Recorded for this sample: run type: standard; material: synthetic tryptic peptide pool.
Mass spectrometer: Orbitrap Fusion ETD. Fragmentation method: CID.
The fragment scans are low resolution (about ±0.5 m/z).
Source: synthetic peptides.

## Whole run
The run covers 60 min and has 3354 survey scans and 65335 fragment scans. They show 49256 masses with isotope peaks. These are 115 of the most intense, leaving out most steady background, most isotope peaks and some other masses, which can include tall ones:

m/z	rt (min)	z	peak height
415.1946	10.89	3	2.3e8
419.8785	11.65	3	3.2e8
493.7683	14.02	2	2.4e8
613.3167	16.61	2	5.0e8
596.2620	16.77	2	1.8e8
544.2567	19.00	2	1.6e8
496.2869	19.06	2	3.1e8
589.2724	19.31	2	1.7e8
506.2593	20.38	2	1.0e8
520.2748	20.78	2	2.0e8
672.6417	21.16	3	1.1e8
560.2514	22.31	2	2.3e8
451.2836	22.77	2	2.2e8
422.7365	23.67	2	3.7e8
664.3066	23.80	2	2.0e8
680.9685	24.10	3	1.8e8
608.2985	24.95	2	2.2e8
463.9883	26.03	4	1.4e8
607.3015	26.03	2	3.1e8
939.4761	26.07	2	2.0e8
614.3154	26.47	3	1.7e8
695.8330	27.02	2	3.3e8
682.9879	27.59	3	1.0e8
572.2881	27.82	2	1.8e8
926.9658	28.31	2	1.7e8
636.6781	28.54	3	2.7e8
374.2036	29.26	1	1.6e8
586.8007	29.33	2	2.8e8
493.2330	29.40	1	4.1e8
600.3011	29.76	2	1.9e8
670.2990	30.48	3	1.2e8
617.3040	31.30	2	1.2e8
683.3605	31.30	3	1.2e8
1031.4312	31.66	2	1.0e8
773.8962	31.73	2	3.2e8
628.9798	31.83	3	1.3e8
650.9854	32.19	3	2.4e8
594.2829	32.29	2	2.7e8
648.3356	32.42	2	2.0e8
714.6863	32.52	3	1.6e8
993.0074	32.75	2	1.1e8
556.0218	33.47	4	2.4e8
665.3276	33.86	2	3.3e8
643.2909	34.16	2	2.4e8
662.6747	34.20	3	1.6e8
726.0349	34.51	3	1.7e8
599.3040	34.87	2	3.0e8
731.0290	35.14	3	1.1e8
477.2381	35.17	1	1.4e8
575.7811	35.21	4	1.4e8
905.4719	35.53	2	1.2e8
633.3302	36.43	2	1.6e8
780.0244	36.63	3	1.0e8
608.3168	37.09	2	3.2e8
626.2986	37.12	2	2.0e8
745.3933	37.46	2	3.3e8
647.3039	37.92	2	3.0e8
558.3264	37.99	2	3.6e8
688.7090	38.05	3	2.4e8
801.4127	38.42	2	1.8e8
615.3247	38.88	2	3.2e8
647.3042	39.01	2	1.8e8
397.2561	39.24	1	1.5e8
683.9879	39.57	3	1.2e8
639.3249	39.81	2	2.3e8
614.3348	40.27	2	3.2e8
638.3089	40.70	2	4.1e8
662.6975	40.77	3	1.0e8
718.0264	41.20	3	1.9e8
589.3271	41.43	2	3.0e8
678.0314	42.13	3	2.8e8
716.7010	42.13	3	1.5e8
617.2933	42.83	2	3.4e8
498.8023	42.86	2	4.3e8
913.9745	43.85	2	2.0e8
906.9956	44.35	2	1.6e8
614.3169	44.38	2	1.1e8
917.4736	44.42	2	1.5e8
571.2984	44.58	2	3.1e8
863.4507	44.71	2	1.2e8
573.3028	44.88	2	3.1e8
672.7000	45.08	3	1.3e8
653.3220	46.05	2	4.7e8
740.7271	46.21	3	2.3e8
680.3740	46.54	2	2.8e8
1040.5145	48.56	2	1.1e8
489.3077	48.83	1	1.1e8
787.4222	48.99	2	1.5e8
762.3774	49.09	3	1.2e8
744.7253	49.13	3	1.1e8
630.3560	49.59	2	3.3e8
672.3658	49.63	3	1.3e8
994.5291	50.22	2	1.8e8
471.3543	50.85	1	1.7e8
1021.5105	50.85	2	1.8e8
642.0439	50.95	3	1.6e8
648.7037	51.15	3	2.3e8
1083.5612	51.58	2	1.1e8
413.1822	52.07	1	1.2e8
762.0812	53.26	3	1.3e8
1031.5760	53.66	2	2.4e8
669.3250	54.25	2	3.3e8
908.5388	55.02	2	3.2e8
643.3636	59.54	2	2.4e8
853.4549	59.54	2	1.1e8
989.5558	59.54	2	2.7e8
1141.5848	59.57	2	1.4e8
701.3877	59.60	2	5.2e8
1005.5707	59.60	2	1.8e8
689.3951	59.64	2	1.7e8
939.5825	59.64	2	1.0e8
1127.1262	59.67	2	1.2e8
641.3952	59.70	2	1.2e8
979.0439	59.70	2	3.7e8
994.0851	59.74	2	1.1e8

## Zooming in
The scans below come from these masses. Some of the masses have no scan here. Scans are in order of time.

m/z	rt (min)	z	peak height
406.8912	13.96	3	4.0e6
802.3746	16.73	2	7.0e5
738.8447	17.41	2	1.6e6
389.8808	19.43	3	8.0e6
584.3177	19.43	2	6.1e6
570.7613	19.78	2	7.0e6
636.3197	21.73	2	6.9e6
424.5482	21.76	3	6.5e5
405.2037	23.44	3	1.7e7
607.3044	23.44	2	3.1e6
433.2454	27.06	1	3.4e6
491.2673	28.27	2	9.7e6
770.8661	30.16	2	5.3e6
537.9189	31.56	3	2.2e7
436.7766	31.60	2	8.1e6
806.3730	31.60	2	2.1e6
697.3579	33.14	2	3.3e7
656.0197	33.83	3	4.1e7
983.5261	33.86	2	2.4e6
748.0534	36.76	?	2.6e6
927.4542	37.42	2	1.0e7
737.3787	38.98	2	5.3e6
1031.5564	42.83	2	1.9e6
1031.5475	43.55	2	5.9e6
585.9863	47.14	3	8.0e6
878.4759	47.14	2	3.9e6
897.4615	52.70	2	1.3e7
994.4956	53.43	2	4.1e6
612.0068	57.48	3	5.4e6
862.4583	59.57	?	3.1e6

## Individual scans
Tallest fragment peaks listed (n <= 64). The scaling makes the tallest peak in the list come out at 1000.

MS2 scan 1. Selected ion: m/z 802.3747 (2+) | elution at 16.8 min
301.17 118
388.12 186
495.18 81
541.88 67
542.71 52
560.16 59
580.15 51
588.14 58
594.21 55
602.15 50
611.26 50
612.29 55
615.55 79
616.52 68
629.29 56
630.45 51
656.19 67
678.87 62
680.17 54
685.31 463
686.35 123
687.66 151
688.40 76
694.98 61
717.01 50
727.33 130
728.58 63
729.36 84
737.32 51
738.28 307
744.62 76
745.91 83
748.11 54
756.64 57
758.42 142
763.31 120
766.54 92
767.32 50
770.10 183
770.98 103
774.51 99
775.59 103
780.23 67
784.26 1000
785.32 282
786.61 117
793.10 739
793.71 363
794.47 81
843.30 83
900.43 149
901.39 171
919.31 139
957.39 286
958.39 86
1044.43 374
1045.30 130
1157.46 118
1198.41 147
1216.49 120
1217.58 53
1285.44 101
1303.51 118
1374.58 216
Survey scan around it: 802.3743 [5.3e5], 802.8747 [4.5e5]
Fragment assignments: 301.17 y3 +PGK, 388.12 y4 +S, 588.14 y6 +AE, 685.31 y7 +P, 843.30 y9 +GT, 900.43 y10 +G, 957.39 y11 +G, 1044.43 y12 +S, 1157.46 y13 +L, 1374.58 y15 +GC[+57.0215], 560.16 b5, 919.31 b10, 1216.49 b13 +PAE, 1303.51 b14 +S, 678.87 y15-H2O 2+, 629.29 b6-H2O, 901.39 b10-H2O, 1198.41 b13-H2O, 1285.44 b14-H2O, 793.10 prec-H2O 2+, 686.35 y7 13C, 958.39 y11 13C, 1045.30 y12 13C, 1217.58 b13 13C
Rank 1: TQGC[+57.0215]LSGGGTPAESPGK
Conf.: confident, 99%

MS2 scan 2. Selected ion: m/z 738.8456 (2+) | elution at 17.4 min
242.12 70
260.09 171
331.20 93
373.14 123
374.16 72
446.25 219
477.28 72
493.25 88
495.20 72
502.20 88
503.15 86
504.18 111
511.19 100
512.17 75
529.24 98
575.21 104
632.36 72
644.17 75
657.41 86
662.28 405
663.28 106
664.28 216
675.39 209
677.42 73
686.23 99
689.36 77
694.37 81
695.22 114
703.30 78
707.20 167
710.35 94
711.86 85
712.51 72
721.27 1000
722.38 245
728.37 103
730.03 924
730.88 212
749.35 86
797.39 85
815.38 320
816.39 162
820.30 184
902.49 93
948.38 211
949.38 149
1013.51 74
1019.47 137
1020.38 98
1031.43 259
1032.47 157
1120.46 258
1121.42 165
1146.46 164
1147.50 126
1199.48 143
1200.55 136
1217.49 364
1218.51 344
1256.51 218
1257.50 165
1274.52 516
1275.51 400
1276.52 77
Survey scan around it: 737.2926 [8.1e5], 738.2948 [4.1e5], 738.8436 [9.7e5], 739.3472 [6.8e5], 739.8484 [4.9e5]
Fragment assignments: 260.09 y3 +GPS, 331.20 y4 +A, 446.25 y5 +D, 575.21 y6 +E, 662.28 y7 +S, 749.35 y8 +S, 820.30 y9 +A, 948.38 y10 +K, 1019.47 y11 +A, 1120.46 y12 +T, 529.24 b5, 657.41 b6 +K, 728.37 b7 +A, 815.38 b8 +S, 902.49 b9 +S, 1031.43 b10 +E, 1146.46 b11 +D, 1217.49 b12 +A, 1274.52 b13 +G, 686.23 b14 2+ +P, 242.12 y3-H2O, 644.17 y7-H2O, 511.19 b5-H2O, 710.35 b7-H2O, 797.39 b8-H2O, 1013.51 b10-H2O, 1199.48 b12-H2O, 1256.51 b13-H2O, 677.42 b14-H2O 2+, 730.03 prec-H2O 2+, 663.28 y7 13C, 816.39 b8 13C, 949.38 y10 13C, 1020.38 y11 13C, 1032.47 b10 13C, 1121.42 y12 13C, 1147.50 b11 13C, 1200.55 b12-H2O 13C, 1218.51 b12 13C, 1275.51 b13 13C
Rank 1: ENITAKASSEDAGPS
Conf.: confident, 99%

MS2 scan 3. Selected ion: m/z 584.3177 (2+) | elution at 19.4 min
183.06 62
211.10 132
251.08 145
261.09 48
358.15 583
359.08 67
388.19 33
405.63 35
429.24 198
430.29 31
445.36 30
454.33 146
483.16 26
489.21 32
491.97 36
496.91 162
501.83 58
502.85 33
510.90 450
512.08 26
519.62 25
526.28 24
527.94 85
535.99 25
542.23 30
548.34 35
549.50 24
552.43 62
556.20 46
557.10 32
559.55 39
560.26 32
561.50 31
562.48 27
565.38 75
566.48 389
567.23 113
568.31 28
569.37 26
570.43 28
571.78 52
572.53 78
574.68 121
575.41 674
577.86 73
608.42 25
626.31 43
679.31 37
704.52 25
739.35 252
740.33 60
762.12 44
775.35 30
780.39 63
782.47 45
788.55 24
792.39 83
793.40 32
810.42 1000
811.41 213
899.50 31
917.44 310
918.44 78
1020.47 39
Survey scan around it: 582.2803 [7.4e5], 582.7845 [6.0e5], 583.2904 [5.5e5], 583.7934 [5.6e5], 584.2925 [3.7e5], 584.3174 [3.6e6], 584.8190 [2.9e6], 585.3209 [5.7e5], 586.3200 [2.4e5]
Fragment assignments: 261.09 y2 +LE, 358.15 y3 +P, 429.24 y4 +A, 542.23 y5 +I, 679.31 y6 +H, 780.39 y7 +T, 917.44 y8 +H, 527.94 y9 2+ +H, 251.08 b2 +LH, 388.19 b3 +H, 489.21 b4 +T, 626.31 b5 +H, 739.35 b6 +I, 810.42 b7 +A, 454.33 b8 2+ +P, 1020.47 b9 +L, 510.90 b9 2+, 899.50 y8-H2O, 792.39 b7-H2O, 575.41 prec-H2O 2+, 359.08 y3 13C, 430.29 y4 13C, 740.33 b6 13C, 793.40 b7-H2O 13C, 811.41 b7 13C, 918.44 y8 13C
Rank 1: LHHTHIAPLE
Conf.: confident, 99%

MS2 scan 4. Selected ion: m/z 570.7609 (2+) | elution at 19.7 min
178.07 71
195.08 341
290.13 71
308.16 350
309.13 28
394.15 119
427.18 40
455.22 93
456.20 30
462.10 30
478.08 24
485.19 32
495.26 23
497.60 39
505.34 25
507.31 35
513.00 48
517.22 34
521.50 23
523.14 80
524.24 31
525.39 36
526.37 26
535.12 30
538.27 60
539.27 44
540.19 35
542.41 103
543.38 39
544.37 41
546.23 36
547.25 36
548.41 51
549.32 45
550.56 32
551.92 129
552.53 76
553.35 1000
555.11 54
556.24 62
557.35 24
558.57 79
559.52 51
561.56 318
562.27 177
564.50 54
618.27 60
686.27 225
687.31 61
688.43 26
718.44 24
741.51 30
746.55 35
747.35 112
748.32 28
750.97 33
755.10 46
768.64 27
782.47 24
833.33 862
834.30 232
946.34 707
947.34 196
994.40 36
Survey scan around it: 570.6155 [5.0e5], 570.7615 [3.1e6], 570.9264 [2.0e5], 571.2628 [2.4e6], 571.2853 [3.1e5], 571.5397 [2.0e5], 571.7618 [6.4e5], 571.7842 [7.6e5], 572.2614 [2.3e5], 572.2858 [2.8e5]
Fragment assignments: 394.15 y3 +SC[+57.0215]K, 523.14 y4 +E, 686.27 y5 +Y, 833.33 y6 +F, 946.34 y7 +I, 542.41 y8 2+ +H, 195.08 b2 +GH, 308.16 b3 +I, 455.22 b4 +F, 618.27 b5 +Y, 747.35 b6 +E, 994.40 b8 +SC[+57.0215], 427.18 a4, 561.56 prec-H2O 2+, 456.20 b4 13C, 524.24 y4 13C, 687.31 y5 13C, 748.32 b6 13C, 947.34 y7 13C
Rank 1: GHIFYESC[+57.0215]K
Conf.: confident, 99%

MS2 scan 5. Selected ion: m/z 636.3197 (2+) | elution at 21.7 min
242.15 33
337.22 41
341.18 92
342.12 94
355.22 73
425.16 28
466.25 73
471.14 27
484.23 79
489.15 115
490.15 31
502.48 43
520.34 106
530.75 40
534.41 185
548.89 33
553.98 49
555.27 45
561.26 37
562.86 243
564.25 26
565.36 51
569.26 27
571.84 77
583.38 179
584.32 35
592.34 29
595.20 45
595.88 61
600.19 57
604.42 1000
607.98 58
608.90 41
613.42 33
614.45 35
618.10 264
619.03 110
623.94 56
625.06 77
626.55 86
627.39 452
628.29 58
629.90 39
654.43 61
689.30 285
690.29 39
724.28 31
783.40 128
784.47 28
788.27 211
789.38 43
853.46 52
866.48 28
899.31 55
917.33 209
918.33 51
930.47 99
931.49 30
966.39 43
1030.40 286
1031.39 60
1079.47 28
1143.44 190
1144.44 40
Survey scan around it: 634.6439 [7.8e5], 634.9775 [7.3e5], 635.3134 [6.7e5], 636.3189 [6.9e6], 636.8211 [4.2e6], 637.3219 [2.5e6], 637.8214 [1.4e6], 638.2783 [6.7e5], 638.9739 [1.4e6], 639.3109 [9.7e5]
Fragment assignments: 342.12 y3 +HGE, 489.15 y4 +M[+15.9949], 618.10 y5 +E, 689.30 y6 +A, 788.27 y7 +V, 917.33 y8 +E, 1030.40 y9 +I, 1143.44 y10 +L, 242.15 b2 +KL, 355.22 b3 +I, 484.23 b4 +E, 583.38 b5 +V, 654.43 b6 +A, 783.40 b7 +E, 930.47 b8 +M[+15.9949], 534.41 b9 2+ +H, 562.86 b10 2+ +G, 471.14 y4-H2O, 600.19 y5-H2O, 899.31 y8-H2O, 337.22 b3-H2O, 466.25 b4-H2O, 565.36 b5-H2O, 627.39 prec-H2O 2+, 490.15 y4 13C, 584.32 b5 13C, 619.03 y5 13C, 690.29 y6 13C, 784.47 b7 13C, 789.38 y7 13C, 918.33 y8 13C, 931.49 b8 13C, 1031.39 y9 13C, 1144.44 y10 13C
Rank 1: KLIEVAEM[+15.9949]HGE
Conf.: confident, 99%

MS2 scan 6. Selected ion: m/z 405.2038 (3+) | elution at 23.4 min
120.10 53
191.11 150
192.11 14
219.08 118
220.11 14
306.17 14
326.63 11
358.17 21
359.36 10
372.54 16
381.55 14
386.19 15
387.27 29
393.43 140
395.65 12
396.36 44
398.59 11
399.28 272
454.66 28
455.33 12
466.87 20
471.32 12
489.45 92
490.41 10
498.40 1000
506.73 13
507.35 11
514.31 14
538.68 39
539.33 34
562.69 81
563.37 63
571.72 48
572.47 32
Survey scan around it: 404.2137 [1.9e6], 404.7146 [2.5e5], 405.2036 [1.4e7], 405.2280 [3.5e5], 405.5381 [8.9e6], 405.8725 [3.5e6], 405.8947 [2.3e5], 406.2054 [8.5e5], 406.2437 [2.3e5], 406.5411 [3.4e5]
Fragment assignments: 358.17 y3 +TTH, 454.66 y8 2+, 498.40 y9 2+ +S, 571.72 y10 2+ +F, 219.08 b2 +AF, 396.36 y7-H2O 2+, 489.45 y9-H2O 2+, 562.69 y10-H2O 2+, 387.27 b4-H2O, 191.11 a2, 399.28 prec-H2O 3+, 120.10 imm F
Rank 1: AFSVHSNLTTH
Conf.: confident, 99%

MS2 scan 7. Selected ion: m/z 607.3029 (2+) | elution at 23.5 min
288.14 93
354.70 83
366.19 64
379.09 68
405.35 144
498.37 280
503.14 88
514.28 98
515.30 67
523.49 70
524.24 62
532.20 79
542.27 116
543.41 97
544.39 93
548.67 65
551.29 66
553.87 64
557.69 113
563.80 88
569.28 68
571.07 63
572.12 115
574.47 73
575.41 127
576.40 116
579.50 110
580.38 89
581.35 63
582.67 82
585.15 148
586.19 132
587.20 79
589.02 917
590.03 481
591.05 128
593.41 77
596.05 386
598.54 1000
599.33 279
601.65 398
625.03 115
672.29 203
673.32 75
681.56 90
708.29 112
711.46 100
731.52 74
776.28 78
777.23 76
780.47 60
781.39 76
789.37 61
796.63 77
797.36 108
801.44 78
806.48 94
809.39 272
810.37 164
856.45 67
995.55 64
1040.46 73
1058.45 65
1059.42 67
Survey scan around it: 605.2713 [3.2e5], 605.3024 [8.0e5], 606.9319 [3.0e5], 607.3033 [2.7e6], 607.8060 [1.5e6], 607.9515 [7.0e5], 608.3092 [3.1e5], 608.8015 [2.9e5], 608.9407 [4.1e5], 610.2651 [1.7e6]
Fragment assignments: 672.29 y6, 809.39 y7 +H, 995.55 y9 +SV, 498.37 y9 2+, 542.27 b5, 856.45 b8 +SNL, 1058.45 b10 +TT, 288.14 b3-H2O, 1040.46 b10-H2O, 514.28 a5, 405.35 b4 or y7 2+, 598.54 prec-H2O 2+, 673.32 y6 13C, 810.37 y7 13C
Rank 1: AFSVHSNLTTH
Conf.: confident, 99%

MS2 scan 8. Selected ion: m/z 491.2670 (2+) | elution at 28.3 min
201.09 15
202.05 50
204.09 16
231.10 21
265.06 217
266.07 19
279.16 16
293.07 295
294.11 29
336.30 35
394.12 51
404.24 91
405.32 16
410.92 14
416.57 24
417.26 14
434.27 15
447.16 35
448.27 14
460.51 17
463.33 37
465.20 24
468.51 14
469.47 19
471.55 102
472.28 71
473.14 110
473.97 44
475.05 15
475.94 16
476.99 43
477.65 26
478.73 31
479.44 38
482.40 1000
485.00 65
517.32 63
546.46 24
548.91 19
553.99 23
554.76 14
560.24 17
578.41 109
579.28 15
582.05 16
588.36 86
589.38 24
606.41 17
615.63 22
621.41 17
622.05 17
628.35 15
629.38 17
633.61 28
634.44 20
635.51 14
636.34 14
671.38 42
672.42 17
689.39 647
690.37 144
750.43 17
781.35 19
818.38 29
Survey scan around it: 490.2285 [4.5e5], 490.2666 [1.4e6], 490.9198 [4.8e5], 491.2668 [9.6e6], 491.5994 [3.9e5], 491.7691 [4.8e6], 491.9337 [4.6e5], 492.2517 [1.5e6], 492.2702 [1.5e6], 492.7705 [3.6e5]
Fragment assignments: 404.24 y4, 517.32 y5 +I, 588.36 y6 +A, 689.39 y7 +T, 293.07 b2 +YE, 394.12 b3 +T, 465.20 b4 +A, 578.41 b5 +I, 671.38 y7-H2O, 447.16 b4-H2O, 265.06 a2, 482.40 prec-H2O 2+, 405.32 y4 13C, 448.27 b4-H2O 13C, 579.28 b5 13C, 589.38 y6 13C, 672.42 y7-H2O 13C, 690.37 y7 13C
Rank 1: YETAISLGK
Conf.: confident, 99%

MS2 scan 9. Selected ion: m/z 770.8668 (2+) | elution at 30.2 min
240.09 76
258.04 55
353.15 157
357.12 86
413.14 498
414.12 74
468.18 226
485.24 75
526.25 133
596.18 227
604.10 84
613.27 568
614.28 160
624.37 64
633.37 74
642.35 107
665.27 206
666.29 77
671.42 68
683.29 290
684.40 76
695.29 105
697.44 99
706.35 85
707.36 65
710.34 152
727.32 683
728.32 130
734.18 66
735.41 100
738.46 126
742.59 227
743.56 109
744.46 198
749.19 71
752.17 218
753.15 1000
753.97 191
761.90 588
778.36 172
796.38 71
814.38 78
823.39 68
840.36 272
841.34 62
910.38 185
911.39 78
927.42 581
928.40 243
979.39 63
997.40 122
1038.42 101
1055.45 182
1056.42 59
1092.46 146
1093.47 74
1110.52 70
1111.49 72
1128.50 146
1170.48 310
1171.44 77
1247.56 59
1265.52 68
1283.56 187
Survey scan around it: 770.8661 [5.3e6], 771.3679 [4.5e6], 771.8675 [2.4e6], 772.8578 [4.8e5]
Fragment assignments: 413.14 y3 +HQE, 526.25 y4 +L, 613.27 y5 +S, 727.32 y6 +N, 840.36 y7 +L, 927.42 y8 +S, 1055.45 y9 +Q, 1170.48 y10 +D, 1283.56 y11 +L, 642.35 y11 2+, 706.35 y12 2+ +Q, 614.28 b5, 814.38 b7 +SL, 1128.50 b10 +NSL, 710.34 y6-NH3, 823.39 y7-NH3, 1038.42 y9-NH3, 240.09 b2-H2O, 353.15 b3-H2O, 468.18 b4-H2O, 683.29 b6-H2O, 796.38 b7-H2O, 997.40 b9-H2O, 1110.52 b10-H2O, 1111.49 b10-NH3, 1247.56 b11-H2O, 596.18 b5-H2O or y5-NH3, 697.44 b12 2+ or y12-H2O 2+, 910.38 b8-H2O or y8-NH3, 761.90 prec-H2O 2+, 414.12 y3 13C, 728.32 y6 13C, 841.34 y7 13C, 1056.42 y9 13C, 1171.44 y10 13C
Rank 1: EQLDQSLNSLHQE
Conf.: confident, 99%

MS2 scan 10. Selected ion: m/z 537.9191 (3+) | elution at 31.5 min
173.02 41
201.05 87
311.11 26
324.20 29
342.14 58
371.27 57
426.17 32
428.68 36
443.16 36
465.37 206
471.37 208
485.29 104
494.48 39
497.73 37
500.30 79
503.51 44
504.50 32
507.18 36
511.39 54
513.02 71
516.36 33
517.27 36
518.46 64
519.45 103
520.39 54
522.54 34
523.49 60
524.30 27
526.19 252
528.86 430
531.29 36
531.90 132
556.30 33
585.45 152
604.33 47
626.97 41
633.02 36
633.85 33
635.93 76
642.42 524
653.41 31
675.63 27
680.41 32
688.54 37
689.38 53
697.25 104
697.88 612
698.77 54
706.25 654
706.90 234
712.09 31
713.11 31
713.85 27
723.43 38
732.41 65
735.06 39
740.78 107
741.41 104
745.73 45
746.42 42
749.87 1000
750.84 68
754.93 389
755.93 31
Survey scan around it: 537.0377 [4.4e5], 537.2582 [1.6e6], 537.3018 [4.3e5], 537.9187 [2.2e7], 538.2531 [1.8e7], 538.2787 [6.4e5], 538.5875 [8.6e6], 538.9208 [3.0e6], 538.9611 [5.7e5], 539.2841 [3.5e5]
Fragment assignments: 342.14 y3 +EHG, 604.33 y5 +FD, 741.41 y6 +H, 485.29 y8 2+ +LD, 528.86 y9 2+ +S, 585.45 y10 2+ +L, 642.42 y11 2+ +N, 706.25 y12 2+ +Q, 471.37 y12 3+, 749.87 y13 2+ +S, 201.05 b2 +LS, 443.16 b4 +QN, 556.30 b5 +L, 697.25 y12-H2O 2+, 465.37 y12-H2O 3+, 740.78 y13-H2O 2+, 531.90 prec-H2O 3+
Rank 1: LSQNLSLDHFDEHG
Conf.: confident, 99%

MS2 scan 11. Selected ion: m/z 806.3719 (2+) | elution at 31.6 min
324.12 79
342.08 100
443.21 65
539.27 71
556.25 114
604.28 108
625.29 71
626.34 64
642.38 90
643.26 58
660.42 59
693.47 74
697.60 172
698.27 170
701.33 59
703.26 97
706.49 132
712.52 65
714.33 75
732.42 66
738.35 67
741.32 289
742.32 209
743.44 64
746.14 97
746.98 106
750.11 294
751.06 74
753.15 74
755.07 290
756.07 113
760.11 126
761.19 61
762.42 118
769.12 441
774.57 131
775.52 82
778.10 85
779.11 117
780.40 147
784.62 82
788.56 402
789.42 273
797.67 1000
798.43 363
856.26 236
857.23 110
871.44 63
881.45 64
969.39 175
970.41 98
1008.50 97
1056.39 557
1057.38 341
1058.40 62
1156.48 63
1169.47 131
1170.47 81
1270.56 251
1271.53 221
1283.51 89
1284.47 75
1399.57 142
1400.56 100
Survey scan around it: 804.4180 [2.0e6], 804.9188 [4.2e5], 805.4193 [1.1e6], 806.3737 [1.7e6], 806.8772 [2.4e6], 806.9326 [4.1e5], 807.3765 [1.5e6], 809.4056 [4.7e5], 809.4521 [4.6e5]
Same neutral mass as scan 10, in a different charge state and at about the same time. Shared peaks include that scan's b4, b5, y3, y5, y6, y11 2+ and y12 2+.
Fragment assignments: 342.08 y3 +EHG, 604.28 y5 +FD, 741.32 y6 +H, 856.26 y7 +D, 969.39 y8 +L, 1056.39 y9 +S, 1169.47 y10 +L, 1283.51 y11 +N, 642.38 y11 2+, 706.49 y12 2+ +Q, 443.21 b4, 556.25 b5 +L, 643.26 b6 +S, 871.44 b8 +LD, 1008.50 b9 +H, 1270.56 b11 +FD, 1399.57 b12 +E, 769.12 b13 2+ +H, 324.12 y3-H2O, 539.27 b5-NH3, 625.29 b6-H2O, 738.35 b7-H2O, 797.67 prec-H2O 2+, 857.23 y7 13C, 970.41 y8 13C, 1057.38 y9 13C, 1170.47 y10 13C, 1271.53 b11 13C, 1284.47 y11 13C, 1400.56 b12 13C
Rank 1: LSQNLSLDHFDEHG
Conf.: confident, 99%

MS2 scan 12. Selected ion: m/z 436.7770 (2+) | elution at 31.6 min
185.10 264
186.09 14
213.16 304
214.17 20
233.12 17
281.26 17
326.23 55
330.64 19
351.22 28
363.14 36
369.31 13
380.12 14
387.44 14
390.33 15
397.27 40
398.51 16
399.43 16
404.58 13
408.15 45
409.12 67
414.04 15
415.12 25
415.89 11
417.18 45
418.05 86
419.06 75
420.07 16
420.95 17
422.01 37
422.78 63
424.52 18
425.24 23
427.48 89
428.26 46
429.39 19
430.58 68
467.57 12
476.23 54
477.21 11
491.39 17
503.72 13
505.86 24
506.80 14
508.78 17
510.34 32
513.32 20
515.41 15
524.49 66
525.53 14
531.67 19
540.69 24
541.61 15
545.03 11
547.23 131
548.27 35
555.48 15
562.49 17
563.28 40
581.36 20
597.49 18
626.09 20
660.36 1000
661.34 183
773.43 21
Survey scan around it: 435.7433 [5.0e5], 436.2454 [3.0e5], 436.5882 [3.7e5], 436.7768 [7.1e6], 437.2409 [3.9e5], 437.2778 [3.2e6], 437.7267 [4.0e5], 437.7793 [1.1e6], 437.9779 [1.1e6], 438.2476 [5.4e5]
Fragment assignments: 363.14 y3 +SEK, 476.23 y4 +L, 547.23 y5 +A, 660.36 y6 +I, 773.43 y7 +I, 213.16 b2 +VI, 326.23 b3 +I, 397.27 b4 +A, 510.34 b5 +L, 185.10 a2, 427.48 prec-H2O 2+, 477.21 y4 13C, 548.27 y5 13C, 661.34 y6 13C
Rank 1: VIIALSEK
Conf.: confident, 99%

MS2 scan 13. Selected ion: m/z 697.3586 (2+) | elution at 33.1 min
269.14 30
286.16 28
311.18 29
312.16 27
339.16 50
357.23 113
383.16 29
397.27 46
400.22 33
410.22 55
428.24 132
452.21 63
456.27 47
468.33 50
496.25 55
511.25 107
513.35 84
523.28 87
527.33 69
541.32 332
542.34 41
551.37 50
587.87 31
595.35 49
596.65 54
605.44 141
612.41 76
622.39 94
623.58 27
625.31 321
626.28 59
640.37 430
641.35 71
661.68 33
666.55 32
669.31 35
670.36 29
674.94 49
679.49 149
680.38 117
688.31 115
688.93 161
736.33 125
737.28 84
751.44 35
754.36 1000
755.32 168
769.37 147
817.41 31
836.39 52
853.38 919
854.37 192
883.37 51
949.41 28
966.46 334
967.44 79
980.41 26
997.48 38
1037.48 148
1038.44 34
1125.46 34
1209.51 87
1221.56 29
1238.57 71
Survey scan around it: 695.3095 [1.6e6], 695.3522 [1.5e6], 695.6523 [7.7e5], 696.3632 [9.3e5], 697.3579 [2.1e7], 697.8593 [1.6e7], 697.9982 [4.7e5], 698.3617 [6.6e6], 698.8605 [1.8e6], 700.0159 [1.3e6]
Fragment assignments: 269.14 y2 +LH, 397.27 y3 +Q, 511.25 y4 +N, 625.31 y5 +N, 754.36 y6 +E, 853.38 y7 +V, 966.46 y8 +L, 1037.48 y9 +A, 1209.51 y11 +GD, 605.44 y11 2+, 357.23 b4, 428.24 b5 +A, 541.32 b6 +L, 640.37 b7 +V, 769.37 b8 +E, 883.37 b9 +N, 997.48 b10 +N, 1125.46 b11 +Q, 1238.57 b12 +L, 736.33 y6-H2O, 836.39 y7-NH3, 949.41 y8-NH3, 339.16 b4-H2O, 410.22 b5-H2O, 523.28 b6-H2O, 622.39 b7-H2O, 751.44 b8-H2O, 980.41 b10-NH3, 1221.56 b12-NH3, 400.22 a5, 612.41 a7, 688.31 prec-H2O 2+, 542.34 b6 13C, 623.58 b7-H2O 13C, 626.28 y5 13C, 641.35 b7 13C, 755.32 y6 13C, 854.37 y7 13C, 967.44 y8 13C, 1038.44 y9 13C
Rank 1: ALGDALVENNQLH
Conf.: confident, 99%

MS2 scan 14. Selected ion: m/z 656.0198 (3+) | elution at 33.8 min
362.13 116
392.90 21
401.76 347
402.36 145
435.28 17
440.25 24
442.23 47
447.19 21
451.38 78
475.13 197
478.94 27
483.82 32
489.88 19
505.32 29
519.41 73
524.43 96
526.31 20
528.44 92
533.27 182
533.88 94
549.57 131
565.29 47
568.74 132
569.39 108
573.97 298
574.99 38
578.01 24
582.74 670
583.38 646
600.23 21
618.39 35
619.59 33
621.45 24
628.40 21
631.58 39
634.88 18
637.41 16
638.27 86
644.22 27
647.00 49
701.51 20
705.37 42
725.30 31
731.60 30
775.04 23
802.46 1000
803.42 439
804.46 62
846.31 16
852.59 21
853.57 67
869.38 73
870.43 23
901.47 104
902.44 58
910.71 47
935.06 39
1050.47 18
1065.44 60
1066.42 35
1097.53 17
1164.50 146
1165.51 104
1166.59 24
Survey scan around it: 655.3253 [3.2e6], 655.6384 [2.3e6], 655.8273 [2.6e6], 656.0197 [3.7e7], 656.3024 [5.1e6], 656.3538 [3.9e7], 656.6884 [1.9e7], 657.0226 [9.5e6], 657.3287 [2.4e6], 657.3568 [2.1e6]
Fragment assignments: 505.32 y5, 618.39 y6 +L, 705.37 y7 +S, 802.46 y8 +P, 401.76 y8 2+, 901.47 y9 +V, 451.38 y9 2+, 1097.53 y11 +PV, 549.57 y11 2+, 578.01 y12 2+ +G, 701.51 y14 2+ +C[+57.0215]S, 565.29 b5, 725.30 b6 +C[+57.0215], 869.38 b8 +SG, 483.82 b9 2+ +P, 1065.44 b10 +V, 533.27 b10 2+, 1164.50 b11 +V, 582.74 b11 2+, 631.58 b12 2+ +P, 731.60 b14 2+ +SL, 775.04 b15 2+ +S, 910.71 b18 2+ +TAV, 568.74 y12-H2O 2+, 524.43 b10-H2O 2+, 573.97 b11-H2O 2+, 475.13 b9-H2O 2+ or b9-NH3 2+, 803.42 y8 13C, 870.43 b8 13C, 902.44 y9 13C, 1066.42 b10 13C, 1165.51 b11 13C
Rank 1: SVHQIC[+57.0215]SGPVVPSLSTAVK
Conf.: confident, 99%

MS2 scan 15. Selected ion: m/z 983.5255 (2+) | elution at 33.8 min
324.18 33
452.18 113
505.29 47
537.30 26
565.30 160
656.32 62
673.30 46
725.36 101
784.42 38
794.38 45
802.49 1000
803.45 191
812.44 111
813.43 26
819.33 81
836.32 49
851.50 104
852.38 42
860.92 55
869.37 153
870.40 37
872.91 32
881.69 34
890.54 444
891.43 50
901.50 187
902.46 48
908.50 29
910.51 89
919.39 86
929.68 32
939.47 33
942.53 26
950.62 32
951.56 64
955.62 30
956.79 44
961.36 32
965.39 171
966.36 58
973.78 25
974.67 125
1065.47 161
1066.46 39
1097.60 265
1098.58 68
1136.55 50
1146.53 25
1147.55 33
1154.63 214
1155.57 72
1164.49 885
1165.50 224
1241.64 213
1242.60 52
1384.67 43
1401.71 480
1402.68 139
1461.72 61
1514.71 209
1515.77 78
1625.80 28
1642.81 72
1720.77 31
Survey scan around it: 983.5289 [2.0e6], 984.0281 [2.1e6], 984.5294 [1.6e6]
The same neutral mass as scan 14, in a different charge state and at about the same time. Recurring here: scan 14's b8, b10, b11, b18 2+, y5, y8, y9 and y11.
Fragment assignments: 505.29 y5, 802.49 y8 +PSL, 901.50 y9 +V, 1097.60 y11 +PV, 1154.63 y12 +G, 1241.64 y13 +S, 1401.71 y14 +C[+57.0215], 1514.71 y15 +I, 1642.81 y16 +Q, 890.54 y17 2+ +H, 324.18 b3 +SVH, 452.18 b4 +Q, 565.30 b5 +I, 725.36 b6 +C[+57.0215], 812.44 b7 +S, 869.37 b8 +G, 966.36 b9 +P, 1065.47 b10 +V, 1164.49 b11 +V, 1461.72 b14 +PSL, 1720.77 b17 +STA, 860.92 b17 2+, 910.51 b18 2+ +V, 1384.67 y14-NH3, 1625.80 y16-NH3, 794.38 b7-H2O, 1146.53 b11-H2O, 1147.55 b11-NH3, 537.30 a5, 974.67 prec-H2O 2+, 803.45 y8 13C, 813.43 b7 13C, 870.40 b8 13C, 902.46 y9 13C, 1066.46 b10 13C, 1098.58 y11 13C, 1155.57 y12 13C, 1165.50 b11 13C, 1242.60 y13 13C, 1402.68 y14 13C, 1515.77 y15 13C
Rank 1: SVHQIC[+57.0215]SGPVVPSLSTAVK
Conf.: confident, 99%

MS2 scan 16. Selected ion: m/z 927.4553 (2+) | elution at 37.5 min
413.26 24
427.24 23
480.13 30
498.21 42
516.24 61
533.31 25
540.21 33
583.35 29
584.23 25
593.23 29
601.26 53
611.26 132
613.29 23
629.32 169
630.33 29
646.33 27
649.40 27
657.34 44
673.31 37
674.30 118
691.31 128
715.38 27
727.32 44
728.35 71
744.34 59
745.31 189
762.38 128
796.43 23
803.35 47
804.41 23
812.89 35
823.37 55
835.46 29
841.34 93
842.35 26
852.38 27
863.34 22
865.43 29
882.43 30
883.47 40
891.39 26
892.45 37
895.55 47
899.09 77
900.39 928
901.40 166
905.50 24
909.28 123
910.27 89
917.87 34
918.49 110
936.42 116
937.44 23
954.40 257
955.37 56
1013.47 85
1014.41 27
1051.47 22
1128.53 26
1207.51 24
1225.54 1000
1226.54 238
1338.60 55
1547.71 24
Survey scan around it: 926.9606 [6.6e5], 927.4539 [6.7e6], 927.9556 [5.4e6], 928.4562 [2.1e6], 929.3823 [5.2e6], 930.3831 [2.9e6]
Fragment assignments: 649.40 y6, 803.35 y8 +PG, 900.39 y9 +P, 1013.47 y10 +L, 1128.53 y11 +D, 1225.54 y12 +P, 613.29 y12 2+, 1338.60 y13 +I, 727.32 y14 2+ +D, 835.46 y16 2+ +SE, 516.24 b5, 629.32 b6 +I, 841.34 b8 +PD, 954.40 b9 +L, 1051.47 b10 +P, 1547.71 b16, 882.43 y9-H2O, 1207.51 y12-H2O, 498.21 b5-H2O, 611.26 b6-H2O, 823.37 b8-H2O, 936.42 b9-H2O, 601.26 a6, 918.49 prec-H2O 2+, 630.33 b6 13C, 804.41 y8 13C, 842.35 b8 13C, 901.40 y9 13C, 937.44 b9-H2O 13C, 955.37 b9 13C, 1014.41 y10 13C, 1226.54 y12 13C
Rank 1: LASEDIPDLPPGGGLDC[+57.0215]K
Conf.: confident, 99%

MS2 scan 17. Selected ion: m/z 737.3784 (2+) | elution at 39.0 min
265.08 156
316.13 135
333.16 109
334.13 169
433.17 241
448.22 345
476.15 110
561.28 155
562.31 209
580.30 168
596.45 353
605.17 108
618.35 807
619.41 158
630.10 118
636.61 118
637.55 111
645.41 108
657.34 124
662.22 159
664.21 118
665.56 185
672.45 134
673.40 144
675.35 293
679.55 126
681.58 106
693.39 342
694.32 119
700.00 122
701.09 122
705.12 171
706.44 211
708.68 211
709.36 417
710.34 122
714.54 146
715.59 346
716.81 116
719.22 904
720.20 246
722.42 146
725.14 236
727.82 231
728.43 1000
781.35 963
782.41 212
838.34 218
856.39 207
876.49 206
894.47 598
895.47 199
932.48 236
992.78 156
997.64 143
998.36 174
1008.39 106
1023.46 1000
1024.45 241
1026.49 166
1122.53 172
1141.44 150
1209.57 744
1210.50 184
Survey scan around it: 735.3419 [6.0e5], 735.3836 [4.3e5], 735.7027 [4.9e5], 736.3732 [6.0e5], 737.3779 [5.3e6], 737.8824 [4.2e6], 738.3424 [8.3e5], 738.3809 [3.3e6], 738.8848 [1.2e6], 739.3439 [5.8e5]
Fragment assignments: 333.16 y3 +SVK, 448.22 y4 +D, 561.28 y5 +L, 618.35 y6 +G, 781.35 y7 +Y, 894.47 y8 +I, 1023.46 y9 +E, 1122.53 y10 +V, 1209.57 y11 +S, 265.08 b2 +YT, 580.30 b5 +SVE, 693.39 b6 +I, 856.39 b7 +Y, 1026.49 b9 +GL, 1141.44 b10 +D, 316.13 y3-NH3, 876.49 y8-H2O, 596.45 y11-H2O 2+, 334.13 b3-H2O, 433.17 b4-H2O, 675.35 b6-H2O, 838.34 b7-H2O, 1008.39 b9-H2O, 728.43 prec-H2O 2+, 619.41 y6 13C, 694.32 b6 13C, 782.41 y7 13C, 895.47 y8 13C, 1024.45 y9 13C
Rank 1: YTSVEIYGLDSVK
Conf.: confident, 99%

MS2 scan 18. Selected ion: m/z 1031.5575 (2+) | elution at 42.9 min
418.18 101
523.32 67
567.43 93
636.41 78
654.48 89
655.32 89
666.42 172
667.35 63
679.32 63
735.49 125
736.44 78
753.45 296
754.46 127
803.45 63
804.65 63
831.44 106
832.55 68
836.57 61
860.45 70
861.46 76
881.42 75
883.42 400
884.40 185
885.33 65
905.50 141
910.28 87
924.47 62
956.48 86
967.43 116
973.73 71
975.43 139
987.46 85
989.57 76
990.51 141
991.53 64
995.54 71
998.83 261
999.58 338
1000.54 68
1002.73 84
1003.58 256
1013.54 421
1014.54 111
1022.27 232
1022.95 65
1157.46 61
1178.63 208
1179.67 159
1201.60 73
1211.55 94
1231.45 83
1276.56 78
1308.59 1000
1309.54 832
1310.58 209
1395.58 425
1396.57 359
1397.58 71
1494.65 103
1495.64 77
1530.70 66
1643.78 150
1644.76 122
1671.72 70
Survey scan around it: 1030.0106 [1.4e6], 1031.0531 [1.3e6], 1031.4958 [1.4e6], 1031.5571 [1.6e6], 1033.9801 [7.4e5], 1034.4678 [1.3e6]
Fragment assignments: 883.42 y8, 1211.55 y11 +PC[+57.0215]A, 1308.59 y12 +P, 1395.58 y13 +S, 1494.65 y14 +V, 804.65 y15 2+ +L, 567.43 b5, 666.42 b6 +V, 753.45 b7 +S, 1178.63 b11, 735.49 b7-H2O, 1022.27 prec-H2O 2+, 667.35 b6 13C, 754.46 b7 13C, 884.40 y8 13C, 1179.67 b11 13C, 1309.54 y12 13C, 1396.57 y13 13C, 1495.64 y14 13C
Rank 1: LVQLLVSPPC[+57.0215]APPVM[+15.9949]NGPR via the M+1 peak
Conf.: fairly confident, 90%

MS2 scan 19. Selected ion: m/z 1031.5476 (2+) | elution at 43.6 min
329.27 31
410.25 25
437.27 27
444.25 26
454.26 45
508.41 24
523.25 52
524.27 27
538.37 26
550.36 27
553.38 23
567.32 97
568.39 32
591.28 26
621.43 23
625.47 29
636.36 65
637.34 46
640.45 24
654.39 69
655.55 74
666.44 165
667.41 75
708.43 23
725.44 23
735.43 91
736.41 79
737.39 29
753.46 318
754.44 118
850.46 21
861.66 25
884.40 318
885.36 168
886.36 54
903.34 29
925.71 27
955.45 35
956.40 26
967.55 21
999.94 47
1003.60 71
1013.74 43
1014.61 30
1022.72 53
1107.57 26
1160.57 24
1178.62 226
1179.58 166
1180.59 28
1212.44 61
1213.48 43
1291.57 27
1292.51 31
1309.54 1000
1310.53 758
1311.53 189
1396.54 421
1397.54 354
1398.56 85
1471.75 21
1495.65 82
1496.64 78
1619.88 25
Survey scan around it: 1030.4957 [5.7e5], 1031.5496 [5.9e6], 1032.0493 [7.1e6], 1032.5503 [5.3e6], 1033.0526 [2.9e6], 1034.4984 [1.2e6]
Fragment assignments: 329.27 y3 +GPR, 444.25 y4 +N[+0.9840], 591.28 y5 +M[+15.9949], 884.40 y8 +PPV, 955.45 y9 +A, 1212.44 y11 +PC[+57.0215], 1309.54 y12 +P, 1396.54 y13 +S, 1495.65 y14 +V, 454.26 b4, 567.32 b5 +L, 666.44 b6 +V, 753.46 b7 +S, 850.46 b8 +P, 1107.57 b10 +PC[+57.0215], 1178.62 b11 +A, 1471.75 b14 +PPV, 1291.57 y12-H2O, 1292.51 y12-NH3, 437.27 b4-NH3, 550.36 b5-NH3, 735.43 b7-H2O, 1160.57 b11-H2O, 725.44 a7, 568.39 b5 13C, 667.41 b6 13C, 754.44 b7 13C, 885.36 y8 13C, 956.40 y9 13C, 1179.58 b11 13C, 1213.48 y11 13C, 1310.53 y12 13C, 1397.54 y13 13C, 1496.64 y14 13C
Rank 1: LVQLLVSPPC[+57.0215]APPVM[+15.9949]N[+0.9840]GPR
Conf.: confident, 98%

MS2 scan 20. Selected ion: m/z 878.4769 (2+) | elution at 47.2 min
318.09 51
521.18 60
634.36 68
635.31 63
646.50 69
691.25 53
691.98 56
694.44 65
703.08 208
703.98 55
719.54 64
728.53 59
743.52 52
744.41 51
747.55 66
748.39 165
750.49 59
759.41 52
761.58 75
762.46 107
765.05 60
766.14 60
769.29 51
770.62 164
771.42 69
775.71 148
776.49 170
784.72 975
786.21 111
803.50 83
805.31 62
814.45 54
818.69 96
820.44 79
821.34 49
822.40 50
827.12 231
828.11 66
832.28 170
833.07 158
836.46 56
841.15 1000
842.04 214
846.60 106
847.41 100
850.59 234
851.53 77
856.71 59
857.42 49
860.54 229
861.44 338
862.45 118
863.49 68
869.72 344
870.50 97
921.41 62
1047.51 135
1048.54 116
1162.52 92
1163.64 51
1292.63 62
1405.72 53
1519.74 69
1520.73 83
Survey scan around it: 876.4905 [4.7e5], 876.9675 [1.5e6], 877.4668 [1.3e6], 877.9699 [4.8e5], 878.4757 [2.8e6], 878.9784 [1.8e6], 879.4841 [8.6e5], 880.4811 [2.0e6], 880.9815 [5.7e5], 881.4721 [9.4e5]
Fragment assignments: 1292.63 y11, 1519.74 y13 +VK, 748.39 b7, 861.44 b8 +L, 1047.51 b9 +W, 1162.52 b10 +D, 703.08 b12 2+ +EL, 784.72 b13 2+ +Y, 841.15 b14 2+ +I, 691.25 y6-H2O, 318.09 b3-H2O, 869.72 prec-H2O 2+, 862.45 b8 13C, 1163.64 b10 13C
Rank 1: HVVKNGLLWDELYIG
Conf.: confident, 99%

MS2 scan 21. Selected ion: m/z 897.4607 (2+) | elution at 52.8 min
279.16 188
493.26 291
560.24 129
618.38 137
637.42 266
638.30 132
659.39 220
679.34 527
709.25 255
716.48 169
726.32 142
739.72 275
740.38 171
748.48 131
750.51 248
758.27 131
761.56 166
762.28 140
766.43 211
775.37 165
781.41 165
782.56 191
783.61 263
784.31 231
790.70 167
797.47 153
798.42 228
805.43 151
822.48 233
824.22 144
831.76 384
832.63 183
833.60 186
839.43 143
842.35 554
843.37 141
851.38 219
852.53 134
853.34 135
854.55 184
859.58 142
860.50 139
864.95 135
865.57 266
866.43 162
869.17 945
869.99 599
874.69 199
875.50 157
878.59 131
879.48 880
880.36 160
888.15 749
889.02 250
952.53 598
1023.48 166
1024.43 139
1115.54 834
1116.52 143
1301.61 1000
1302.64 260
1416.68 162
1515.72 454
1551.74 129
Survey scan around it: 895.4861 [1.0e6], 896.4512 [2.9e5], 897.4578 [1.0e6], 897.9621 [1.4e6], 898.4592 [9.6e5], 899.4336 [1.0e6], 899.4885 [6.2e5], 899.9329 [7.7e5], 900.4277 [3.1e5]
Fragment assignments: 279.16 y2 +M[+15.9949]L, 493.26 y4 +DV, 679.34 y5 +W, 842.35 y6 +Y, 797.47 y13 2+, 839.43 b8, 952.53 b9 +L, 1115.54 b10 +Y, 1301.61 b11 +W, 1416.68 b12 +D, 1515.72 b13 +V, 831.76 b14 2+ +M[+15.9949], 822.48 b8-NH3, 740.38 a7 or y12 2+, 888.15 prec-H2O 2+, 843.37 y6 13C, 1116.52 b10 13C, 1302.64 b11 13C
Rank 1: SLDPVQKALYWDVM[+15.9949]L
Conf.: confident, 99%

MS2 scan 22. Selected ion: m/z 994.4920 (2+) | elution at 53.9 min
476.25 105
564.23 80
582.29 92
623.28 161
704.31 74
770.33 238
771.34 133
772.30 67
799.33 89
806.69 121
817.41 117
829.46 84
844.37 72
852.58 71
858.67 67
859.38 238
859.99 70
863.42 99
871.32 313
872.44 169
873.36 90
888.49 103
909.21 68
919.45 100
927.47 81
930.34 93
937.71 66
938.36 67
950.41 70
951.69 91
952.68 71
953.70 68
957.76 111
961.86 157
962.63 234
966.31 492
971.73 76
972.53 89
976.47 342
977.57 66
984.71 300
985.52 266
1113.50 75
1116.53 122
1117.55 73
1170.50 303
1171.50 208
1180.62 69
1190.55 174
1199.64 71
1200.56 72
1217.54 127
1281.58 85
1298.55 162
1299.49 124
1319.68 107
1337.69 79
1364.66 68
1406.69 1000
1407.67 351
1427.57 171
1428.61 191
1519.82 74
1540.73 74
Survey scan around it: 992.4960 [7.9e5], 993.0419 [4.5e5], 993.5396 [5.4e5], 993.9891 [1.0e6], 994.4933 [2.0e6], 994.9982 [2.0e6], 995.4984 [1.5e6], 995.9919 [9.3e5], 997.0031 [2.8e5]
Fragment assignments: no assignments
Rank 1: none found

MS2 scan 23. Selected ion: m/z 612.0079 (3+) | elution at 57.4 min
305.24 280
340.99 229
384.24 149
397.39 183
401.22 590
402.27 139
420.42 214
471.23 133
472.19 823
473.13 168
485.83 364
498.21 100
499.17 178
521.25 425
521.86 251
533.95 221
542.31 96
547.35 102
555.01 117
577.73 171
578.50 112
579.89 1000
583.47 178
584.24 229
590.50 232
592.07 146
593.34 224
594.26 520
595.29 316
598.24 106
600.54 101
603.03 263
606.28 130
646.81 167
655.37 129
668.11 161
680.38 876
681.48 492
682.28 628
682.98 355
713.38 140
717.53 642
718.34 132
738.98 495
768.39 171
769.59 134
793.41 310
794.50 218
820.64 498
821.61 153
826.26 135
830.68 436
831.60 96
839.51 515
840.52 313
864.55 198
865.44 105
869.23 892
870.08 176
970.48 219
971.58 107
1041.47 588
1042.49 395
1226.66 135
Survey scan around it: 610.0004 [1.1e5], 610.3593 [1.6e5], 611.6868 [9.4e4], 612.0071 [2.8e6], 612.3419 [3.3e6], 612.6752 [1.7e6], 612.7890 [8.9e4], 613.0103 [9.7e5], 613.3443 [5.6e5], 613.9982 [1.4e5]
Fragment assignments: no assignments
Rank 1: no confident match

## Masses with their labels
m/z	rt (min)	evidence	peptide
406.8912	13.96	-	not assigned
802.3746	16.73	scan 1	TQGC[+57.0215]LSGGGTPAESPGK
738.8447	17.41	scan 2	ENITAKASSEDAGPS
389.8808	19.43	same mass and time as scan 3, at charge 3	LHHTHIAPLE
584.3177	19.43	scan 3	LHHTHIAPLE
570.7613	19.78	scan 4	GHIFYESC[+57.0215]K
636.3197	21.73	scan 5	KLIEVAEM[+15.9949]HGE
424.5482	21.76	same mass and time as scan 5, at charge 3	KLIEVAEM[+15.9949]HGE
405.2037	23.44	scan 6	AFSVHSNLTTH
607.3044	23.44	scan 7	AFSVHSNLTTH
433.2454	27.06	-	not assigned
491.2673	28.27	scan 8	YETAISLGK
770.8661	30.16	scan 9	EQLDQSLNSLHQE
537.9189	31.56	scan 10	LSQNLSLDHFDEHG
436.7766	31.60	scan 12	VIIALSEK
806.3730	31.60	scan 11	LSQNLSLDHFDEHG
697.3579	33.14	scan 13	ALGDALVENNQLH
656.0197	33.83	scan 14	SVHQIC[+57.0215]SGPVVPSLSTAVK
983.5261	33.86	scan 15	SVHQIC[+57.0215]SGPVVPSLSTAVK
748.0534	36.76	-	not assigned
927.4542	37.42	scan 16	LASEDIPDLPPGGGLDC[+57.0215]K
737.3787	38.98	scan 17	YTSVEIYGLDSVK
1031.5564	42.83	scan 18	LVQLLVSPPC[+57.0215]APPVM[+15.9949]NGPR via the M+1 peak
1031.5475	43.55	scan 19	LVQLLVSPPC[+57.0215]APPVM[+15.9949]N[+0.9840]GPR
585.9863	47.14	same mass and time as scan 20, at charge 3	HVVKNGLLWDELYIG
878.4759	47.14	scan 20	HVVKNGLLWDELYIG
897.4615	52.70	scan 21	SLDPVQKALYWDVM[+15.9949]L
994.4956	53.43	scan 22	not assigned
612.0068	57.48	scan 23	not assigned
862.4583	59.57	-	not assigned